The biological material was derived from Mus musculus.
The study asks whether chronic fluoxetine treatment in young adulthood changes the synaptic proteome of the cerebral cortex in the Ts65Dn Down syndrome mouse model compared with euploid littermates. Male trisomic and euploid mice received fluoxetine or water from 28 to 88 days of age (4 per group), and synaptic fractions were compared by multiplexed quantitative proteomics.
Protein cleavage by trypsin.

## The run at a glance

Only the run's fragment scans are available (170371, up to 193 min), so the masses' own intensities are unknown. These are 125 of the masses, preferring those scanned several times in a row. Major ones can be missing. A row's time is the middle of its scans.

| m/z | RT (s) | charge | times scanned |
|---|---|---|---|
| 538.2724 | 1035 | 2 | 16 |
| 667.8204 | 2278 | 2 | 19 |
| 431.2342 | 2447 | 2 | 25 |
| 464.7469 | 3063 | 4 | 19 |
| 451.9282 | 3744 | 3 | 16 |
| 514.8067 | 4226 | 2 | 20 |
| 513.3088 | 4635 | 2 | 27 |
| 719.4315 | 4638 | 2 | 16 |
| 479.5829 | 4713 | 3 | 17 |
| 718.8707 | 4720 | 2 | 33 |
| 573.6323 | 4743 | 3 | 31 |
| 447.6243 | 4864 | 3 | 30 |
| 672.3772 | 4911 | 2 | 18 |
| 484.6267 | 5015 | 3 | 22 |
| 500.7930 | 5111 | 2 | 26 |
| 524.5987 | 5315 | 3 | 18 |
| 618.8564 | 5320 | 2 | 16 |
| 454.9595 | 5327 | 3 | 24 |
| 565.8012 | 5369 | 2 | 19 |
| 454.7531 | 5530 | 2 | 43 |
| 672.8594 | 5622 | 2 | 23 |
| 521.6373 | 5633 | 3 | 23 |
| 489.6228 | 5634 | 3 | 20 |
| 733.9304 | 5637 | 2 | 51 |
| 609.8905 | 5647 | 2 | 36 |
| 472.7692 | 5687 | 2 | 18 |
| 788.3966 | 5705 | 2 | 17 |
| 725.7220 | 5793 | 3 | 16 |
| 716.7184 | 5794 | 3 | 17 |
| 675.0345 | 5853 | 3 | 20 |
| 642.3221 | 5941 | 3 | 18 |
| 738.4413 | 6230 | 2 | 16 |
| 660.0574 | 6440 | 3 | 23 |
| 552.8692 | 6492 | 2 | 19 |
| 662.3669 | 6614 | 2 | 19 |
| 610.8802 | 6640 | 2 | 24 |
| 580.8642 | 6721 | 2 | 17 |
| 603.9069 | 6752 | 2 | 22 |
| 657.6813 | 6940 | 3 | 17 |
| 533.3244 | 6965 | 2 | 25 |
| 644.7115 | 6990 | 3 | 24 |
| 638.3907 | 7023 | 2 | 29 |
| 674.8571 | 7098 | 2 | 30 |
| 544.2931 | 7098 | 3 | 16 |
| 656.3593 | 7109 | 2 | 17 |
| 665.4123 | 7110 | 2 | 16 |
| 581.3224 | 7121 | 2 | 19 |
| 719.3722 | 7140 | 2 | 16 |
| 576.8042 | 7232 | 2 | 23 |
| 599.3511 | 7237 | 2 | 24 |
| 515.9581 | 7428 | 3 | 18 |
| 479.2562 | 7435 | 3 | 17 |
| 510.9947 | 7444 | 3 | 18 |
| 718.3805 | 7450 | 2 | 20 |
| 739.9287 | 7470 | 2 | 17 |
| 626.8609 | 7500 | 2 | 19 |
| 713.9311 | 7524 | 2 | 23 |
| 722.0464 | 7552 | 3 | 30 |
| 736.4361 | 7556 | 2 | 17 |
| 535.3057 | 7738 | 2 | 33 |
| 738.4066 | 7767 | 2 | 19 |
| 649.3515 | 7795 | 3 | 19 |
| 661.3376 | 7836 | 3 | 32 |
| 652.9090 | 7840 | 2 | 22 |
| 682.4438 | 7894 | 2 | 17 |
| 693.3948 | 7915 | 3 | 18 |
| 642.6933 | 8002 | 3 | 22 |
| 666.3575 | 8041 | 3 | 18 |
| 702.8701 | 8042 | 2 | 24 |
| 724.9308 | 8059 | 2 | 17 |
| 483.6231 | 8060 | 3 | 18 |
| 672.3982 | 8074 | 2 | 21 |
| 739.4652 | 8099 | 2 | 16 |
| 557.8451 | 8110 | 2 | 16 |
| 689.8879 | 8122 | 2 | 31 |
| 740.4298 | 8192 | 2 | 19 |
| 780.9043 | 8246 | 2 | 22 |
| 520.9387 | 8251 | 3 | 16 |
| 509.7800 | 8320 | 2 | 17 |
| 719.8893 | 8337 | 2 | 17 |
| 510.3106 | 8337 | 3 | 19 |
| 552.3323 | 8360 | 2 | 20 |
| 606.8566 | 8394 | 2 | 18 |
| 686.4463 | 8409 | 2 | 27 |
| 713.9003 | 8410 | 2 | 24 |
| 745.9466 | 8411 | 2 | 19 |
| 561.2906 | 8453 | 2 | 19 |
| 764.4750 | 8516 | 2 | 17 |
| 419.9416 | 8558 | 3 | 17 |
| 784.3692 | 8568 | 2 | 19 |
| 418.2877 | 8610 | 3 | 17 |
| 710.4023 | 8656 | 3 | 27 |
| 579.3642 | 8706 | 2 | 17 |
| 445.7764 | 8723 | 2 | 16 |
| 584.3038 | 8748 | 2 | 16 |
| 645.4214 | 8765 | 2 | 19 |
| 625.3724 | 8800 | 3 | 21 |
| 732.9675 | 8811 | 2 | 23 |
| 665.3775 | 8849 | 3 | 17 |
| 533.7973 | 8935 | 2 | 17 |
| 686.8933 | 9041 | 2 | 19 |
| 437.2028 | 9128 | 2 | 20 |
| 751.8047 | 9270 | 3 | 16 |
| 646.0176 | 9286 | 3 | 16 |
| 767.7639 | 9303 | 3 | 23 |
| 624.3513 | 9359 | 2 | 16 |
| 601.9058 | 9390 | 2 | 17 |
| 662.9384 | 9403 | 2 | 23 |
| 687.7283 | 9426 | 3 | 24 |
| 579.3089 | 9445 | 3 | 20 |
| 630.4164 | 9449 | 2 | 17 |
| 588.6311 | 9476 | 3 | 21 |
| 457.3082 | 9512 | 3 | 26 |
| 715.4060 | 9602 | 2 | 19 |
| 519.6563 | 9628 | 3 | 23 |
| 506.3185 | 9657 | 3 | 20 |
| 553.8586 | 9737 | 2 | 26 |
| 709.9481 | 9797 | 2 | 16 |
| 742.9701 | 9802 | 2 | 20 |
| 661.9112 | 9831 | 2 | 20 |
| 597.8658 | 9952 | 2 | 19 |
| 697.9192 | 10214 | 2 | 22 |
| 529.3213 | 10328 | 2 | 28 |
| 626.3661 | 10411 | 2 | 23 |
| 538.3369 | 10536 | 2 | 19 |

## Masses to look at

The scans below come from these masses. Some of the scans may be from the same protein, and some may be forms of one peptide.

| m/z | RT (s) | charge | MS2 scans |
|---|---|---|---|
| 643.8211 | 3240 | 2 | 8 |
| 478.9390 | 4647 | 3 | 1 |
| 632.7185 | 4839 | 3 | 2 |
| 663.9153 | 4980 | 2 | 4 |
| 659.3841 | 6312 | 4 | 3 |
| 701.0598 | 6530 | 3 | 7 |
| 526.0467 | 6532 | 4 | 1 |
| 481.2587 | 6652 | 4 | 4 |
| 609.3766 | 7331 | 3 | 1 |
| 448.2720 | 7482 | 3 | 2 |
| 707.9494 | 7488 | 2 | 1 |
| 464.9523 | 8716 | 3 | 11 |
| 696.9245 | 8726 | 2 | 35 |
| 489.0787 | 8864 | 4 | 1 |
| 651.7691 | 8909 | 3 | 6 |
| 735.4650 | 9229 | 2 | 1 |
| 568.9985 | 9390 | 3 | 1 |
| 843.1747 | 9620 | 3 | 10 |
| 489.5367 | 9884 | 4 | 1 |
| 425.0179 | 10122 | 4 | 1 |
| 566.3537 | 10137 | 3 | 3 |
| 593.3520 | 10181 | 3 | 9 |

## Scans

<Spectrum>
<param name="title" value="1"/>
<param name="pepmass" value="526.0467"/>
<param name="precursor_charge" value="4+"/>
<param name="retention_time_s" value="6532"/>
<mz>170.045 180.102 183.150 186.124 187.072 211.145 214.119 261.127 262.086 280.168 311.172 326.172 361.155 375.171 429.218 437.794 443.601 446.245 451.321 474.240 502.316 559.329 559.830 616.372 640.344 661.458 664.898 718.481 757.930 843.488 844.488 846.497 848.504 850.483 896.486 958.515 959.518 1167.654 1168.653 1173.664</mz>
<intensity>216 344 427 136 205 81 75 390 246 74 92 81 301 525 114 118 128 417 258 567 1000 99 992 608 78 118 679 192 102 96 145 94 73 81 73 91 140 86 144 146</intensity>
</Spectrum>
Labelled peaks:
451.321: y1
661.458: y3
718.481: y4
437.794: y5^2
502.316: y6^2
559.830: y7^2
616.372: y8^2
664.898: y9^2
443.601: y9^3
757.930: y11^2
261.127: b2
375.171: b3
474.240: b4
311.172: b3-CH4SO
446.245: a4
183.150: int(PI-CO)
186.124: int(NV-CO)
187.072: int(GE)
211.145: int(PI)
214.119: int(NV)
262.086: int(M(ox)N)
326.172: int(PID)
361.155: int(M(ox)NV)
First choice: IM(ox)NVIGEPIDERGPIK(tmtpro)
How sure: 99%

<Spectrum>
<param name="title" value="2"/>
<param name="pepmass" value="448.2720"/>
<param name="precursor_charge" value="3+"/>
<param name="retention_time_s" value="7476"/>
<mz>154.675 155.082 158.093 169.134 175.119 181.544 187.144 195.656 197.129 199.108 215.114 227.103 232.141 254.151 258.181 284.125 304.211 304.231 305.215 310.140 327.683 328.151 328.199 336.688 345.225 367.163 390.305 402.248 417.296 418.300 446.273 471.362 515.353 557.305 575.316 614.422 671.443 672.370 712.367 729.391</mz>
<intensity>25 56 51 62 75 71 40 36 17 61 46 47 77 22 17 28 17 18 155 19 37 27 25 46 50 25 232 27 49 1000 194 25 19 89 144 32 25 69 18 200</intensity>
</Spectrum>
Labelled peaks:
175.119: y1
232.141: y2
345.225: y3
446.273: y4
575.316: y5
672.370: y6
336.688: y6^2
729.391: y7
418.300: b1
515.353: b2
614.422: b3
671.443: b4
158.093: y1-NH3
215.114: y2-NH3
328.199: y3-NH3
557.305: y5-H2O
327.683: y6-H2O^2
712.367: y7-NH3
390.305: a1
155.082: int(GP)
169.134: int(PV-CO)
197.129: int(PV)
199.108: int(PE-CO)
227.103: int(PE)
254.151: int(PVG)
284.125: int(GPE)
310.140: int(PET-H2O)
328.151: int(PET)
305.215: cleaved tag
First choice: (tmtpro)-IPVGPETLGR
How sure: 99%

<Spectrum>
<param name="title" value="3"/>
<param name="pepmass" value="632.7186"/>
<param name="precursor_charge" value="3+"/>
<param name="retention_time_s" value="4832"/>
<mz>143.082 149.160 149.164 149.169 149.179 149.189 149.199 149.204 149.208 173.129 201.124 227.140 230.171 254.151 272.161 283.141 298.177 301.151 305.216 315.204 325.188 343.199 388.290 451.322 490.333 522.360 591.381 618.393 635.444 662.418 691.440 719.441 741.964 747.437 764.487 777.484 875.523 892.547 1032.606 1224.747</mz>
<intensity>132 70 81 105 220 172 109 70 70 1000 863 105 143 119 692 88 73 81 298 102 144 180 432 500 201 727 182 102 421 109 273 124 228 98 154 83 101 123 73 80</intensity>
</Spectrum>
Labelled peaks:
451.322: y1
522.360: y2
635.444: y3
764.487: y4
892.547: y5
691.440: y7^2
741.964: y8^2
777.484: y9^2
201.124: b2
272.161: b3
343.199: b4
875.523: y5-NH3
254.151: b3-H2O
325.188: b4-H2O
173.129: a2
315.204: a4
143.082: int(AA)
301.151: int(AATG)
490.333: int(GK(tmtpro))
591.381: int(TGK(tmtpro))
618.393: int(GK(tmtpro)Q)
662.418: int(ATGK(tmtpro))
719.441: int(TGK(tmtpro)Q)
747.437: int(GK(tmtpro)QE)
305.216: cleaved tag
First choice: SLAAATGK(tmtpro)QELAK(tmtpro)
How sure: 99%

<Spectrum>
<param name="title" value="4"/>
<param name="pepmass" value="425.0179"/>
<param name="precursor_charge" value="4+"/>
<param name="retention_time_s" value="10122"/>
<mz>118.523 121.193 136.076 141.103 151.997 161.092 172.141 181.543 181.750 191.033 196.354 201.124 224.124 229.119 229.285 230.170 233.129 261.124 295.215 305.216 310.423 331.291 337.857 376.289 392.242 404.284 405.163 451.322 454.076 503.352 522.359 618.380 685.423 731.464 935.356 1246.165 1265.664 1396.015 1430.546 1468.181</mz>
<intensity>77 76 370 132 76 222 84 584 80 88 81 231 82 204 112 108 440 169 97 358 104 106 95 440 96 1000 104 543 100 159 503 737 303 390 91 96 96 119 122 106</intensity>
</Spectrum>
Labelled peaks:
451.322: y1
522.359: y2
685.423: y3
404.284: b1
503.352: b2
618.380: b3
731.464: b4
376.289: a1
201.124: int(DL-CO)
229.119: int(DL)
233.129: int(PY-CO)
261.124: int(PY)
136.076: imm. Y
305.216: cleaved tag
First choice: (tmtpro)-VVDLLAPYAK(tmtpro)
How sure: 99%

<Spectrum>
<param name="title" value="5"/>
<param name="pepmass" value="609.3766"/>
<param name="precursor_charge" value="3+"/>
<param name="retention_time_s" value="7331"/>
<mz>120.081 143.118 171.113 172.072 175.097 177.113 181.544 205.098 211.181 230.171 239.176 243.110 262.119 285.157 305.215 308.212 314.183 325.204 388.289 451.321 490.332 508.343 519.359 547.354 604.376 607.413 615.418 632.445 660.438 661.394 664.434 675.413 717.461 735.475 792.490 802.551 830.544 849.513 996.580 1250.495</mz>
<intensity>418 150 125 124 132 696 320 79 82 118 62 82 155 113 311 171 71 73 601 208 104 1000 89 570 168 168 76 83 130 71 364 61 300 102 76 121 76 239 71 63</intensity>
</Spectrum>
Labelled peaks:
451.321: y1
508.343: y2
607.413: y3
664.434: y4
735.475: y5
792.490: y6
849.513: y7
996.580: y8
547.354: b3
660.438: b4
717.461: b5
830.544: b6
490.332: y2-H2O
519.359: a3
632.445: a4
802.551: a6
143.118: int(IG-CO)
171.113: int(IG)
205.098: int(FG)
243.110: int(GGAG)
262.119: int(FGG)
285.157: int(GAGV)
120.081: imm. F
305.215: cleaved tag
First choice: GGK(tmtpro)IGLFGGAGVGK(tmtpro)
How sure: 99%

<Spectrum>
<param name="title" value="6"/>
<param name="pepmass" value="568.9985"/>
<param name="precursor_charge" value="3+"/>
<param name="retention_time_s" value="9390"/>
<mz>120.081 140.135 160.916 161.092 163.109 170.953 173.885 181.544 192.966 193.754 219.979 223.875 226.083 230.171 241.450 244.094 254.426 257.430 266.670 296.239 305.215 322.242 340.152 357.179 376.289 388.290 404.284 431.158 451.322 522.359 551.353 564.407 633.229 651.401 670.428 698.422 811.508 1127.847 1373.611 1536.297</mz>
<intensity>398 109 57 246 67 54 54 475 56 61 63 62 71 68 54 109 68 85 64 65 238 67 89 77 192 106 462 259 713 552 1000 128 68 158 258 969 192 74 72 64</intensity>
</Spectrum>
Labelled peaks:
451.322: y1
522.359: y2
651.401: y3
404.284: b1
551.353: b2
698.422: b3
811.508: b4
376.289: a1
670.428: a3
226.083: int(NE-H2O)
244.094: int(NE)
357.179: int(INE)
120.081: imm. F
305.215: cleaved tag
First choice: (tmtpro)-VFFINEEAK(tmtpro)
How sure: 99%

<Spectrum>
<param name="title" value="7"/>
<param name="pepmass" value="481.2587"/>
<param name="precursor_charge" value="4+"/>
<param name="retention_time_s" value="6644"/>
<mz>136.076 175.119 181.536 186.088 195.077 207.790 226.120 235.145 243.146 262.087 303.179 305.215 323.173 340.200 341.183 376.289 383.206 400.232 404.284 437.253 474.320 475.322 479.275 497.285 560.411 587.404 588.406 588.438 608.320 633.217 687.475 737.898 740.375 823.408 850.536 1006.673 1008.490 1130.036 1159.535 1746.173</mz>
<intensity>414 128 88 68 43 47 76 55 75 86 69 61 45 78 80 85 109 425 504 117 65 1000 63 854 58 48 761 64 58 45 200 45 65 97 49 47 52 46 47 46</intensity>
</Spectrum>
Labelled peaks:
175.119: y1
303.179: y3
400.232: y4
497.285: y5
740.375: y7
404.284: b1
475.322: b2
588.406: b3
687.475: b4
850.536: b5
383.206: y4-NH3
608.320: y6-H2O
823.408: y8-CH4SO
1008.490: y10-CH4SO
376.289: a1
560.411: a3
186.088: int(GQ)
226.120: int(PGA)
262.087: int(M(ox)N)
323.173: int(PPGA)
136.076: imm. Y
305.215: cleaved tag
First choice: (tmtpro)-VALVYGQM(ox)NEPPGAR
How sure: 99%

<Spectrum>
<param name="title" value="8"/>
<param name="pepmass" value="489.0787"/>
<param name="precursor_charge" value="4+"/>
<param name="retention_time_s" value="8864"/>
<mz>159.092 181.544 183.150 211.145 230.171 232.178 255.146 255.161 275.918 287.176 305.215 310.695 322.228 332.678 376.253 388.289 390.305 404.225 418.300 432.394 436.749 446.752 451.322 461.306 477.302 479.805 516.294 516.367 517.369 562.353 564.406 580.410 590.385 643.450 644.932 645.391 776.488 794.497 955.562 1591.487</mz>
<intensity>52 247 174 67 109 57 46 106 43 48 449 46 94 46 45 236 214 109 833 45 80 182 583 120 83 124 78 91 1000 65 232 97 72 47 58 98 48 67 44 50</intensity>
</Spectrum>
Labelled peaks:
451.322: y1
564.406: y2
794.497: y4
418.300: b1
517.369: b2
580.410: b5^2
644.932: b6^2
776.488: y4-H2O
390.305: a1
183.150: int(PL-CO)
211.145: int(PL)
562.353: int(K(tmtpro)E)
643.450: int(PLK(tmtpro))
305.215: cleaved tag
First choice: (tmtpro)-LVPLK(tmtpro)ETIK(tmtpro)
How sure: 99%

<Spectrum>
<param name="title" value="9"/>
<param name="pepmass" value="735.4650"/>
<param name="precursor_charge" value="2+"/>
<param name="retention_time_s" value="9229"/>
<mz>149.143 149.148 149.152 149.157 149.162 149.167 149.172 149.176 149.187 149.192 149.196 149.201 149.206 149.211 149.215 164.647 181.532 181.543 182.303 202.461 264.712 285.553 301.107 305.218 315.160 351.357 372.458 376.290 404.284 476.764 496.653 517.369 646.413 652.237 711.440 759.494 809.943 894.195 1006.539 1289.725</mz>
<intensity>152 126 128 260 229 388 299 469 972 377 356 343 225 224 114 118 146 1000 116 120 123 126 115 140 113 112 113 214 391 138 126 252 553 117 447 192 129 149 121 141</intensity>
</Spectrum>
Labelled peaks:
711.440: y3
517.369: b2
646.413: b3
759.494: b4
First choice: (tmtpro)-IVEIPYK(tmtpro)
How sure: 65%
Other candidates: something unlisted [35%]

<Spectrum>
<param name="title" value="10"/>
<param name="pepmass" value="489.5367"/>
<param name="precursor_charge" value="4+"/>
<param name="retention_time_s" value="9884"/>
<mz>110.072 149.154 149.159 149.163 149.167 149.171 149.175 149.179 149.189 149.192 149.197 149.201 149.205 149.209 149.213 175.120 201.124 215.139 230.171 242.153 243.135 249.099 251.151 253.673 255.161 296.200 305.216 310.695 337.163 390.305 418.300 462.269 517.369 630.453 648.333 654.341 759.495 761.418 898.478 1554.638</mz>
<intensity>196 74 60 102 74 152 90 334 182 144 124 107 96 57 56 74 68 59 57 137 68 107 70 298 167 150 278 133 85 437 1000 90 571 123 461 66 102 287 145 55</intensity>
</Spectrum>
Labelled peaks:
175.120: y1
462.269: y4
648.333: y6
761.418: y7
898.478: y8
418.300: b1
517.369: b2
630.453: b3
759.495: b4
654.341: y12-H2O^2
390.305: a1
201.124: int(TV)
215.139: int(LE-CO)
243.135: int(LE)
251.151: int(HL)
337.163: int(AQH)
110.072: imm. H
305.216: cleaved tag
First choice: (tmtpro)-LVLEVAQHLGESTVR
How sure: 99%

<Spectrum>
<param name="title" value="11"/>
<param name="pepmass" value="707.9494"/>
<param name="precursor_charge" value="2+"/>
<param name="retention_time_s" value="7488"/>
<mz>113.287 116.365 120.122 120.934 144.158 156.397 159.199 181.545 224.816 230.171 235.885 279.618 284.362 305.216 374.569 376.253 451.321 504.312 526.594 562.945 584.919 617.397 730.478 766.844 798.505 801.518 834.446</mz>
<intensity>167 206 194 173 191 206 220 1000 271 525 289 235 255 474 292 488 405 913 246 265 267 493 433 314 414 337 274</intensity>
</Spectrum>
Labelled peaks:
451.321: y1
798.505: y4
376.253: b1
504.312: b2
617.397: b3
730.478: b4
801.518: b5
305.216: cleaved tag
First choice: (tmtpro)-AQILAYK(tmtpro)
How sure: 99%

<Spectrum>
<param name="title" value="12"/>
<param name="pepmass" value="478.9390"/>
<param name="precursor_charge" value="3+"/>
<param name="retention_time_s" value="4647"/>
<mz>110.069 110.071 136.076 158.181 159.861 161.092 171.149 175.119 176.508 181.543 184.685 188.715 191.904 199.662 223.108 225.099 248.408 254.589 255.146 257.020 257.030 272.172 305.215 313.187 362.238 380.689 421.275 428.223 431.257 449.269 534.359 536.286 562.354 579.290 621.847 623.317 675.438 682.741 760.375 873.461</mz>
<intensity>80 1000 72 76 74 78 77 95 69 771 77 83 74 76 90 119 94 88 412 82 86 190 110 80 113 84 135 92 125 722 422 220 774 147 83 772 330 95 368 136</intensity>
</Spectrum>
Labelled peaks:
175.119: y1
272.172: y2
536.286: y4
623.317: y5
760.375: y6
380.689: y6^2
873.461: y7
362.238: b1
449.269: b2
562.354: b3
675.438: b4
255.146: y2-NH3
431.257: b2-H2O
621.847: b9-H2O^2
421.275: a2
534.359: a3
225.099: int(HS)
110.071: imm. H
136.076: imm. Y
305.215: cleaved tag
First choice: (tmtpro)-GSLLHSYTPR
How sure: 99%

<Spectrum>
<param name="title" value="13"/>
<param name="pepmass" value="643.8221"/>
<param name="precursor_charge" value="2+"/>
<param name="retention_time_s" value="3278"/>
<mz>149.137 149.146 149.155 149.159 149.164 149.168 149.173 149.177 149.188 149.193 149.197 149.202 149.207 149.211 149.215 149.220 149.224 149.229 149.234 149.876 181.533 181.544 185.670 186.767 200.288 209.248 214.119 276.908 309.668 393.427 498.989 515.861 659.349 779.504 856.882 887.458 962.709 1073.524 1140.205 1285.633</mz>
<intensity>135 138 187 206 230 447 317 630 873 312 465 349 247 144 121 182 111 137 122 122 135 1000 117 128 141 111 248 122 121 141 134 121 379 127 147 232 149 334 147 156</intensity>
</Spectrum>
Labelled peaks: none
First choice: no confident match

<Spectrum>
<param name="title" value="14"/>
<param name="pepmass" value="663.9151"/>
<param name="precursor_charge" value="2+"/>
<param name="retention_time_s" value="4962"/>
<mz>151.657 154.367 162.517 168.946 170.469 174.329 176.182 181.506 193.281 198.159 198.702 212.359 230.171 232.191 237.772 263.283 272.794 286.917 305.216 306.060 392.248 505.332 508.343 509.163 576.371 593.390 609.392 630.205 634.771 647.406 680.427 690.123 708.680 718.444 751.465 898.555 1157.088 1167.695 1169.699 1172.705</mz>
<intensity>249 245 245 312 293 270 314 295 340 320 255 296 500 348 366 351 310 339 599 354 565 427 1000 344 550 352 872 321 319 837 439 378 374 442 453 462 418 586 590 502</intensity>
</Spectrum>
Labelled peaks:
508.343: y2
609.392: y3
680.427: y4
751.465: y5
392.248: b1
505.332: b2
576.371: b3
647.406: b4
718.444: b5
305.216: cleaved tag
First choice: (tmtpro)-SLAAATGK(tmtpro)
How sure: 99%

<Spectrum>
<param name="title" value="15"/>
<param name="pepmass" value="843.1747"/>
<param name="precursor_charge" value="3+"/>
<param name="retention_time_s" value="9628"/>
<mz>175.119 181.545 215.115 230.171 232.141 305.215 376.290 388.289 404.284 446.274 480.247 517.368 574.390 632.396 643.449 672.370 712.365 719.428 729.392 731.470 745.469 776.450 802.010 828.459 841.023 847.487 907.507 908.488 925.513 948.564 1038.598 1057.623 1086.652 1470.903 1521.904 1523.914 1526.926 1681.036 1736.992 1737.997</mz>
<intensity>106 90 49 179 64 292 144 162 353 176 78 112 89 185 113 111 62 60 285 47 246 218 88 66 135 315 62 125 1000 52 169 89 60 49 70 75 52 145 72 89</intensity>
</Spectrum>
Against scan 2, the neutral mass is about 1184.71 Da heavier. Recurring here: that scan's y1, y2, y4, y6 and y7.
Labelled peaks:
175.119: y1
232.141: y2
446.274: y4
672.370: y6
729.392: y7
828.459: y8
925.513: y9
1038.598: y10
1470.903: y11
1681.036: y13
841.023: y13^2
948.564: y16^2
404.284: b1
517.368: b2
632.396: b3
719.428: b4
776.450: b5
847.487: b6
1057.623: b8
745.469: b9^2
802.010: b10^2
215.115: y2-NH3
712.365: y7-NH3
907.507: y9-H2O
908.488: y9-NH3
376.290: a1
480.247: int(PVGPE)
643.449: int(PIK(tmtpro))
305.215: cleaved tag
First choice: (tmtpro)-VLDSGAPIK(tmtpro)IPVGPETLGR
How sure: 99%

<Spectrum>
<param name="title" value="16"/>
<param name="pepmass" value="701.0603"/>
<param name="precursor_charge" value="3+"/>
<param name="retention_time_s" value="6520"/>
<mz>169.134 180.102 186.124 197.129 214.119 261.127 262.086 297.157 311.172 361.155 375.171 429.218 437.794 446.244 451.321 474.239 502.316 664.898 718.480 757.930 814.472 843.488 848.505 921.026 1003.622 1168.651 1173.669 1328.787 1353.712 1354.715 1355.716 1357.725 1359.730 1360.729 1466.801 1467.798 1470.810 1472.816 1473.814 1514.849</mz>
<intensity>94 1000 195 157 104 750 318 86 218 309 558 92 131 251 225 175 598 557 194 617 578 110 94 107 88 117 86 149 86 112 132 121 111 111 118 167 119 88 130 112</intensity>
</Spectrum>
The same neutral mass as scan 1, in a different charge state and at about the same time. The peaks in common include scan 1's b3, b4, y1, y4, y5^2, y6^2, y9^2 and y11^2.
Labelled peaks:
451.321: y1
718.480: y4
437.794: y5^2
1003.622: y6
502.316: y6^2
1328.787: y9
664.898: y9^2
1514.849: y11
757.930: y11^2
814.472: y12^2
921.026: y14^2
261.127: b2
375.171: b3
474.239: b4
197.129: b2-CH4SO
311.172: b3-CH4SO
446.244: a4
186.124: int(NV-CO)
214.119: int(NV)
262.086: int(M(ox)N)
361.155: int(M(ox)NV)
First choice: IM(ox)NVIGEPIDERGPIK(tmtpro)
How sure: 99%

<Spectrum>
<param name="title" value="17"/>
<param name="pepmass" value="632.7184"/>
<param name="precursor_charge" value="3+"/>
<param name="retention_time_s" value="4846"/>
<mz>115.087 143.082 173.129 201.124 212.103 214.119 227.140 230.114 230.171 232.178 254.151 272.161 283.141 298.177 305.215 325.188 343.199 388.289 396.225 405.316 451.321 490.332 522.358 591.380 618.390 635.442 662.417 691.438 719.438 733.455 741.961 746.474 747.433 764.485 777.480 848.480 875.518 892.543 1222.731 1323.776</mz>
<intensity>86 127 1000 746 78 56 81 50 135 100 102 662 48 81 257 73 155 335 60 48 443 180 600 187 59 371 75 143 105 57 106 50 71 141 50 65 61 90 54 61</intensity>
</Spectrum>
The same precursor as scan 3 and at about the same time. Recurring here: that scan's y1, y2, y3, y4, y5, y7^2, y8^2 and y9^2.
Labelled peaks:
451.321: y1
522.358: y2
635.442: y3
764.485: y4
892.543: y5
691.438: y7^2
741.961: y8^2
777.480: y9^2
201.124: b2
272.161: b3
343.199: b4
746.474: y4-H2O
875.518: y5-NH3
733.455: y8-NH3^2
254.151: b3-H2O
325.188: b4-H2O
396.225: b5-H2O
173.129: a2
115.087: int(AA-CO)
143.082: int(AA)
212.103: int(ATG-H2O)
214.119: int(AAA)
230.114: int(ATG)
490.332: int(GK(tmtpro))
591.380: int(TGK(tmtpro))
618.390: int(GK(tmtpro)Q)
662.417: int(ATGK(tmtpro))
719.438: int(TGK(tmtpro)Q)
747.433: int(GK(tmtpro)QE)
305.215: cleaved tag
First choice: SLAAATGK(tmtpro)QELAK(tmtpro)
How sure: 99%

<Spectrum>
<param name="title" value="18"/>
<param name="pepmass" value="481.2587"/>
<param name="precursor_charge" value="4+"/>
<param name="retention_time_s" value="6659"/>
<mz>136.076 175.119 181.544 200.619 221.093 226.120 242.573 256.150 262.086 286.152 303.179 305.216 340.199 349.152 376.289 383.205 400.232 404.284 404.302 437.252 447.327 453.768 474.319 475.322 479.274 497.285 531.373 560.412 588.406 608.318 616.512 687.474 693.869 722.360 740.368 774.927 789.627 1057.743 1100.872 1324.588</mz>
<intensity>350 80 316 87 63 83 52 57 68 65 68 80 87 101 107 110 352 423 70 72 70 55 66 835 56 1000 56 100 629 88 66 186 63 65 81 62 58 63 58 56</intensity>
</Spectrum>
The same precursor as scan 7 and at about the same time. The peaks in common include scan 7's b2, b3, b4, y1, y3, y4, y5 and y7.
Labelled peaks:
175.119: y1
303.179: y3
400.232: y4
200.619: y4^2
497.285: y5
740.368: y7
404.284: b1
475.322: b2
588.406: b3
687.474: b4
286.152: y3-NH3
383.205: y4-NH3
608.318: y6-H2O
722.360: y7-H2O
376.289: a1
447.327: a2
560.412: a3
221.093: int(YG)
226.120: int(PGA)
262.086: int(M(ox)N)
349.152: int(YGQ)
136.076: imm. Y
305.216: cleaved tag
First choice: (tmtpro)-VALVYGQM(ox)NEPPGAR
How sure: 99%

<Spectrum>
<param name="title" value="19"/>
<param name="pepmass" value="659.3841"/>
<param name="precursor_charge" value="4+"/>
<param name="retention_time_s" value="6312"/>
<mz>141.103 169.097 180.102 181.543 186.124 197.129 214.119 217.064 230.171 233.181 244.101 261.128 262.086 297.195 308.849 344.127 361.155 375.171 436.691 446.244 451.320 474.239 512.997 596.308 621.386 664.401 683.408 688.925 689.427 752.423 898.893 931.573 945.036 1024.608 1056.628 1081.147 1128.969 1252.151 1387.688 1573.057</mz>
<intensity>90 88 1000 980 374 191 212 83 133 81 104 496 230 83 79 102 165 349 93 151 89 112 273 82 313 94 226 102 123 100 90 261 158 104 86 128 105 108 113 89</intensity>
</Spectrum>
Relative to scan 16, the neutral mass is about 533.35 Da heavier. Recurring here: that scan's b2, b3, b4 and y1. Shifted by that mass, divided by the ion's charge: that scan's y9^2 to 931.573 (y11^2 here), y11^2 to 1024.608 (y13^2 here), y12^2 to 1081.147 (y14^2 here).
Labelled peaks:
451.320: y1
512.997: y8^3
931.573: y11^2
621.386: y11^3
664.401: y12^3
1024.608: y13^2
683.408: y13^3
1081.147: y14^2
261.128: b2
375.171: b3
474.239: b4
197.129: b2-CH4SO
446.244: a4
361.155: int(M(ox)NV)
First choice: IM(ox)NVIGEPIDERGPIK(tmtpro)TK(tmtpro)
How sure: 90%

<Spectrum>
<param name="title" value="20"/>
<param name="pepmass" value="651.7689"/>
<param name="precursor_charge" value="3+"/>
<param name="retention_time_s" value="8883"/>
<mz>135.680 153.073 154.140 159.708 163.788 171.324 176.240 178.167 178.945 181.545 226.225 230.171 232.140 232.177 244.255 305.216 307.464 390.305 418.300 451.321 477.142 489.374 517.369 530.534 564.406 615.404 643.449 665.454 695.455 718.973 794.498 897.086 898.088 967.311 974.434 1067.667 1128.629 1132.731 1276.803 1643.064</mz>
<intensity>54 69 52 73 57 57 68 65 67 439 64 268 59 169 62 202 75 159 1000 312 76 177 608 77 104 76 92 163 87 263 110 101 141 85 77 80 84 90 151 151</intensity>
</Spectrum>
The same neutral mass as scan 8, in a different charge state and at about the same time. Shared peaks include that scan's b1, b2, y1, y2 and y4.
Labelled peaks:
451.321: y1
564.406: y2
665.454: y3
794.498: y4
718.973: y7^2
418.300: b1
517.369: b2
695.455: b7^2
390.305: a1
489.374: a2
643.449: int(PLK(tmtpro))
305.216: cleaved tag
First choice: (tmtpro)-LVPLK(tmtpro)ETIK(tmtpro)
How sure: 99%

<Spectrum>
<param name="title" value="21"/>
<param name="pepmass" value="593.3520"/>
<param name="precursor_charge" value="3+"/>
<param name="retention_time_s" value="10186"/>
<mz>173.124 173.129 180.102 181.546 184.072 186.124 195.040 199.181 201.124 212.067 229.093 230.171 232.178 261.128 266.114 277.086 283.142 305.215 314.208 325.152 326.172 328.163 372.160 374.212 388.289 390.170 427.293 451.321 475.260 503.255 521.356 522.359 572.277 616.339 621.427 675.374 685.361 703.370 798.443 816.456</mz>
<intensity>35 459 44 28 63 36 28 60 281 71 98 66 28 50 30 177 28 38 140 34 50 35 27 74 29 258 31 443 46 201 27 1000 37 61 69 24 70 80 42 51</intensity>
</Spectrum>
Labelled peaks:
451.321: y1
522.359: y2
621.427: y3
201.124: b2
314.208: b3
427.293: b4
703.370: b6
816.456: b7
685.361: b6-H2O
798.443: b7-H2O
173.129: a2
675.374: a6
229.093: int(NN)
261.128: int(IM(ox))
277.086: int(M(ox)E)
328.163: int(NNV)
372.160: int(IM(ox)E-H2O)
374.212: int(LIM(ox))
390.170: int(IM(ox)E)
503.255: int(LIM(ox)E)
305.215: cleaved tag
First choice: TVLIM(ox)ELINNVAK(tmtpro)
How sure: 99%

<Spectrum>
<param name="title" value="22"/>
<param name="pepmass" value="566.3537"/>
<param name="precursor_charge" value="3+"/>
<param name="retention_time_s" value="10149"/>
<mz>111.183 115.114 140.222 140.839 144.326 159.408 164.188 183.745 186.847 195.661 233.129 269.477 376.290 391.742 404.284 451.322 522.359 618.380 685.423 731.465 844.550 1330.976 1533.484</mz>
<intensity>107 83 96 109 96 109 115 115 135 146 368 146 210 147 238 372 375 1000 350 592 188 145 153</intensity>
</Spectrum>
Same neutral mass as scan 4, in a different charge state and at about the same time. The peaks in common include that scan's b1, b3, b4, y1, y2 and y3.
Labelled peaks:
451.322: y1
522.359: y2
685.423: y3
391.742: y4^2
404.284: b1
618.380: b3
731.465: b4
844.550: b5
376.290: a1
First choice: (tmtpro)-VVDLLAPYAK(tmtpro)
How sure: 99%

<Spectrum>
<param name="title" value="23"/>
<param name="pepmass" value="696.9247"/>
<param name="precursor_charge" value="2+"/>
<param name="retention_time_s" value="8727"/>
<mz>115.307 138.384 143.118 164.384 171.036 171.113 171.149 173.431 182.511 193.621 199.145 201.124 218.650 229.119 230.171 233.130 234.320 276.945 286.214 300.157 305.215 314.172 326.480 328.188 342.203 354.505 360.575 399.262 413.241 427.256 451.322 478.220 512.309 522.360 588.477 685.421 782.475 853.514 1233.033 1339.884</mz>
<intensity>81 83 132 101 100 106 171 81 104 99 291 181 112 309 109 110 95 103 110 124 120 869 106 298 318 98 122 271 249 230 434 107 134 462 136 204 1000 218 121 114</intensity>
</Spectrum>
Against scan 22, the neutral mass is about 304.20 Da lighter. The peaks in common include scan 22's y1, y2 and y3. Moved by the same mass: scan 22's b3 to 314.172, b4 to 427.256.
Labelled peaks:
451.322: y1
522.360: y2
685.421: y3
782.475: y4
853.514: y5
199.145: b2
314.172: b3
427.256: b4
171.149: a2
399.262: a4
201.124: int(DL-CO)
229.119: int(DL)
328.188: int(VDL)
342.203: int(DLL)
413.241: int(DLLA)
305.215: cleaved tag
First choice: VVDLLAPYAK(tmtpro)
How sure: 99%

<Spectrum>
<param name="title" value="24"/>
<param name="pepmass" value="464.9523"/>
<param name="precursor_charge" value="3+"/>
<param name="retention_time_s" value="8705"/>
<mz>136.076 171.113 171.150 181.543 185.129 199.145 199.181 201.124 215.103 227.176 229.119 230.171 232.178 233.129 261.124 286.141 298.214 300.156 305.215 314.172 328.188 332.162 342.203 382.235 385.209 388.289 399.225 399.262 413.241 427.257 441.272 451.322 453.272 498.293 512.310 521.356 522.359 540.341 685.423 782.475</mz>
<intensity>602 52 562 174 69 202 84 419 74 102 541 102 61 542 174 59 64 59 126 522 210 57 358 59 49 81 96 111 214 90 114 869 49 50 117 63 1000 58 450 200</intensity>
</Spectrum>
The same neutral mass as scan 23, in a different charge state and at about the same time. The peaks in common include that scan's b2, b3, b4, y1, y2, y3 and y4.
Labelled peaks:
451.322: y1
522.359: y2
685.423: y3
782.475: y4
199.145: b2
314.172: b3
427.257: b4
540.341: b5
171.150: a2
399.262: a4
185.129: int(LA)
199.181: int(LL-CO)
201.124: int(DL-CO)
215.103: int(VD)
227.176: int(LL)
229.119: int(DL)
233.129: int(PY-CO)
261.124: int(PY)
298.214: int(LLA)
328.188: int(VDL)
332.162: int(APY)
342.203: int(DLL)
413.241: int(DLLA)
441.272: int(VDLL)
136.076: imm. Y
305.215: cleaved tag
First choice: VVDLLAPYAK(tmtpro)
How sure: 99%

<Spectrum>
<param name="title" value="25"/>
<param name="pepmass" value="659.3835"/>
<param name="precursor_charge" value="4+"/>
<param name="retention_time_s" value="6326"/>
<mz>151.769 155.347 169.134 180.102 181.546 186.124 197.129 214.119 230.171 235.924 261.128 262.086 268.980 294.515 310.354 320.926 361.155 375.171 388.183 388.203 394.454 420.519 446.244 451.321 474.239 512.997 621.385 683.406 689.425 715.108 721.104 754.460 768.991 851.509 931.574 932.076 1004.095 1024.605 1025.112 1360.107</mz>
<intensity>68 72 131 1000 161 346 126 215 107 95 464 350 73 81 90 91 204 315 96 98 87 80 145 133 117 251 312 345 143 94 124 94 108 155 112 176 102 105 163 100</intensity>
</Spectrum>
The same precursor as scan 19 and at about the same time. Recurring here: that scan's b3, b4, y1, y8^3, y11^2, y11^3, y13^2 and y13^3.
Labelled peaks:
451.321: y1
768.991: y8^2
512.997: y8^3
931.574: y11^2
621.385: y11^3
1024.605: y13^2
683.406: y13^3
721.104: y14^3
261.128: b2
375.171: b3
474.239: b4
197.129: b2-CH4SO
446.244: a4
361.155: int(M(ox)NV)
932.076: y11^2 13C
1025.112: y13^2 13C
First choice: IM(ox)NVIGEPIDERGPIK(tmtpro)TK(tmtpro)
How sure: 85%
Other candidates: something unlisted [15%]

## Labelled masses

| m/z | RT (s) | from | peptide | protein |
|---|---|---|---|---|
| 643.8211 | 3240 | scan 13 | unlabelled | - |
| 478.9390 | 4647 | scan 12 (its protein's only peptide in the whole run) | (tmtpro)-GSLLHSYTPR | Trak1 (rests on one peptide) |
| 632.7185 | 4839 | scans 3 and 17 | SLAAATGK(tmtpro)QELAK(tmtpro) | Sst |
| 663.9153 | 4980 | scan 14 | (tmtpro)-SLAAATGK(tmtpro) | Sst |
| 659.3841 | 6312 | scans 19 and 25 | IM(ox)NVIGEPIDERGPIK(tmtpro)TK(tmtpro) | Atp5f1b |
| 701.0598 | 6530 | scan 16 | IM(ox)NVIGEPIDERGPIK(tmtpro) | Atp5f1b |
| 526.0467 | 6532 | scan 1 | IM(ox)NVIGEPIDERGPIK(tmtpro) | Atp5f1b |
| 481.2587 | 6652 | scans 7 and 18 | (tmtpro)-VALVYGQM(ox)NEPPGAR | Atp5f1b |
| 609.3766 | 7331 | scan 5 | GGK(tmtpro)IGLFGGAGVGK(tmtpro) | Atp5f1b |
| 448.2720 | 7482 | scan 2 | (tmtpro)-IPVGPETLGR | Atp5f1b |
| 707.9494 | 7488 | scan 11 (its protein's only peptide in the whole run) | (tmtpro)-AQILAYK(tmtpro) | Smarca2 (rests on one peptide) |
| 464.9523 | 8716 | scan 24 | VVDLLAPYAK(tmtpro) | Atp5f1b |
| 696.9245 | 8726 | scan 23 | VVDLLAPYAK(tmtpro) | Atp5f1b |
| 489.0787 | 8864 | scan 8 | (tmtpro)-LVPLK(tmtpro)ETIK(tmtpro) | Atp5f1b |
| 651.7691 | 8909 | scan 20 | (tmtpro)-LVPLK(tmtpro)ETIK(tmtpro) | Atp5f1b |
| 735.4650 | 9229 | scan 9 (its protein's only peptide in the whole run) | (tmtpro)-IVEIPYK(tmtpro) (uncertain) | Scca2, if the peptide is right (rests on one peptide) |
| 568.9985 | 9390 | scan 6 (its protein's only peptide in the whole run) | (tmtpro)-VFFINEEAK(tmtpro) | Plekha5 (rests on one peptide) |
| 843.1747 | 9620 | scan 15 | (tmtpro)-VLDSGAPIK(tmtpro)IPVGPETLGR | Atp5f1b |
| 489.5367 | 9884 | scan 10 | (tmtpro)-LVLEVAQHLGESTVR | Atp5f1b |
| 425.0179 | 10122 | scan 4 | (tmtpro)-VVDLLAPYAK(tmtpro) | Atp5f1b |
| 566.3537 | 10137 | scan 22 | (tmtpro)-VVDLLAPYAK(tmtpro) | Atp5f1b |
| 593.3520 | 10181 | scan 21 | TVLIM(ox)ELINNVAK(tmtpro) | Atp5f1b |

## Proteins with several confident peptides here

- Scans 1, 2, 4, 5, 7, 8, 10, 15, 16, 18, 19, 20, 21, 22, 23, 24 and 25: 10 peptides of ATP synthase F(1) complex catalytic subunit beta, mitochondrial (Atp5f1b, P56480). These scans cover residues 95-109, 125-161, 189-225, 265-279 and 481-489 of its 529 residues.
- Scans 3, 14 and 17: 2 peptides of Somatostatin (Sst, P60041). These scans cover residues 38-50 of its 116 residues.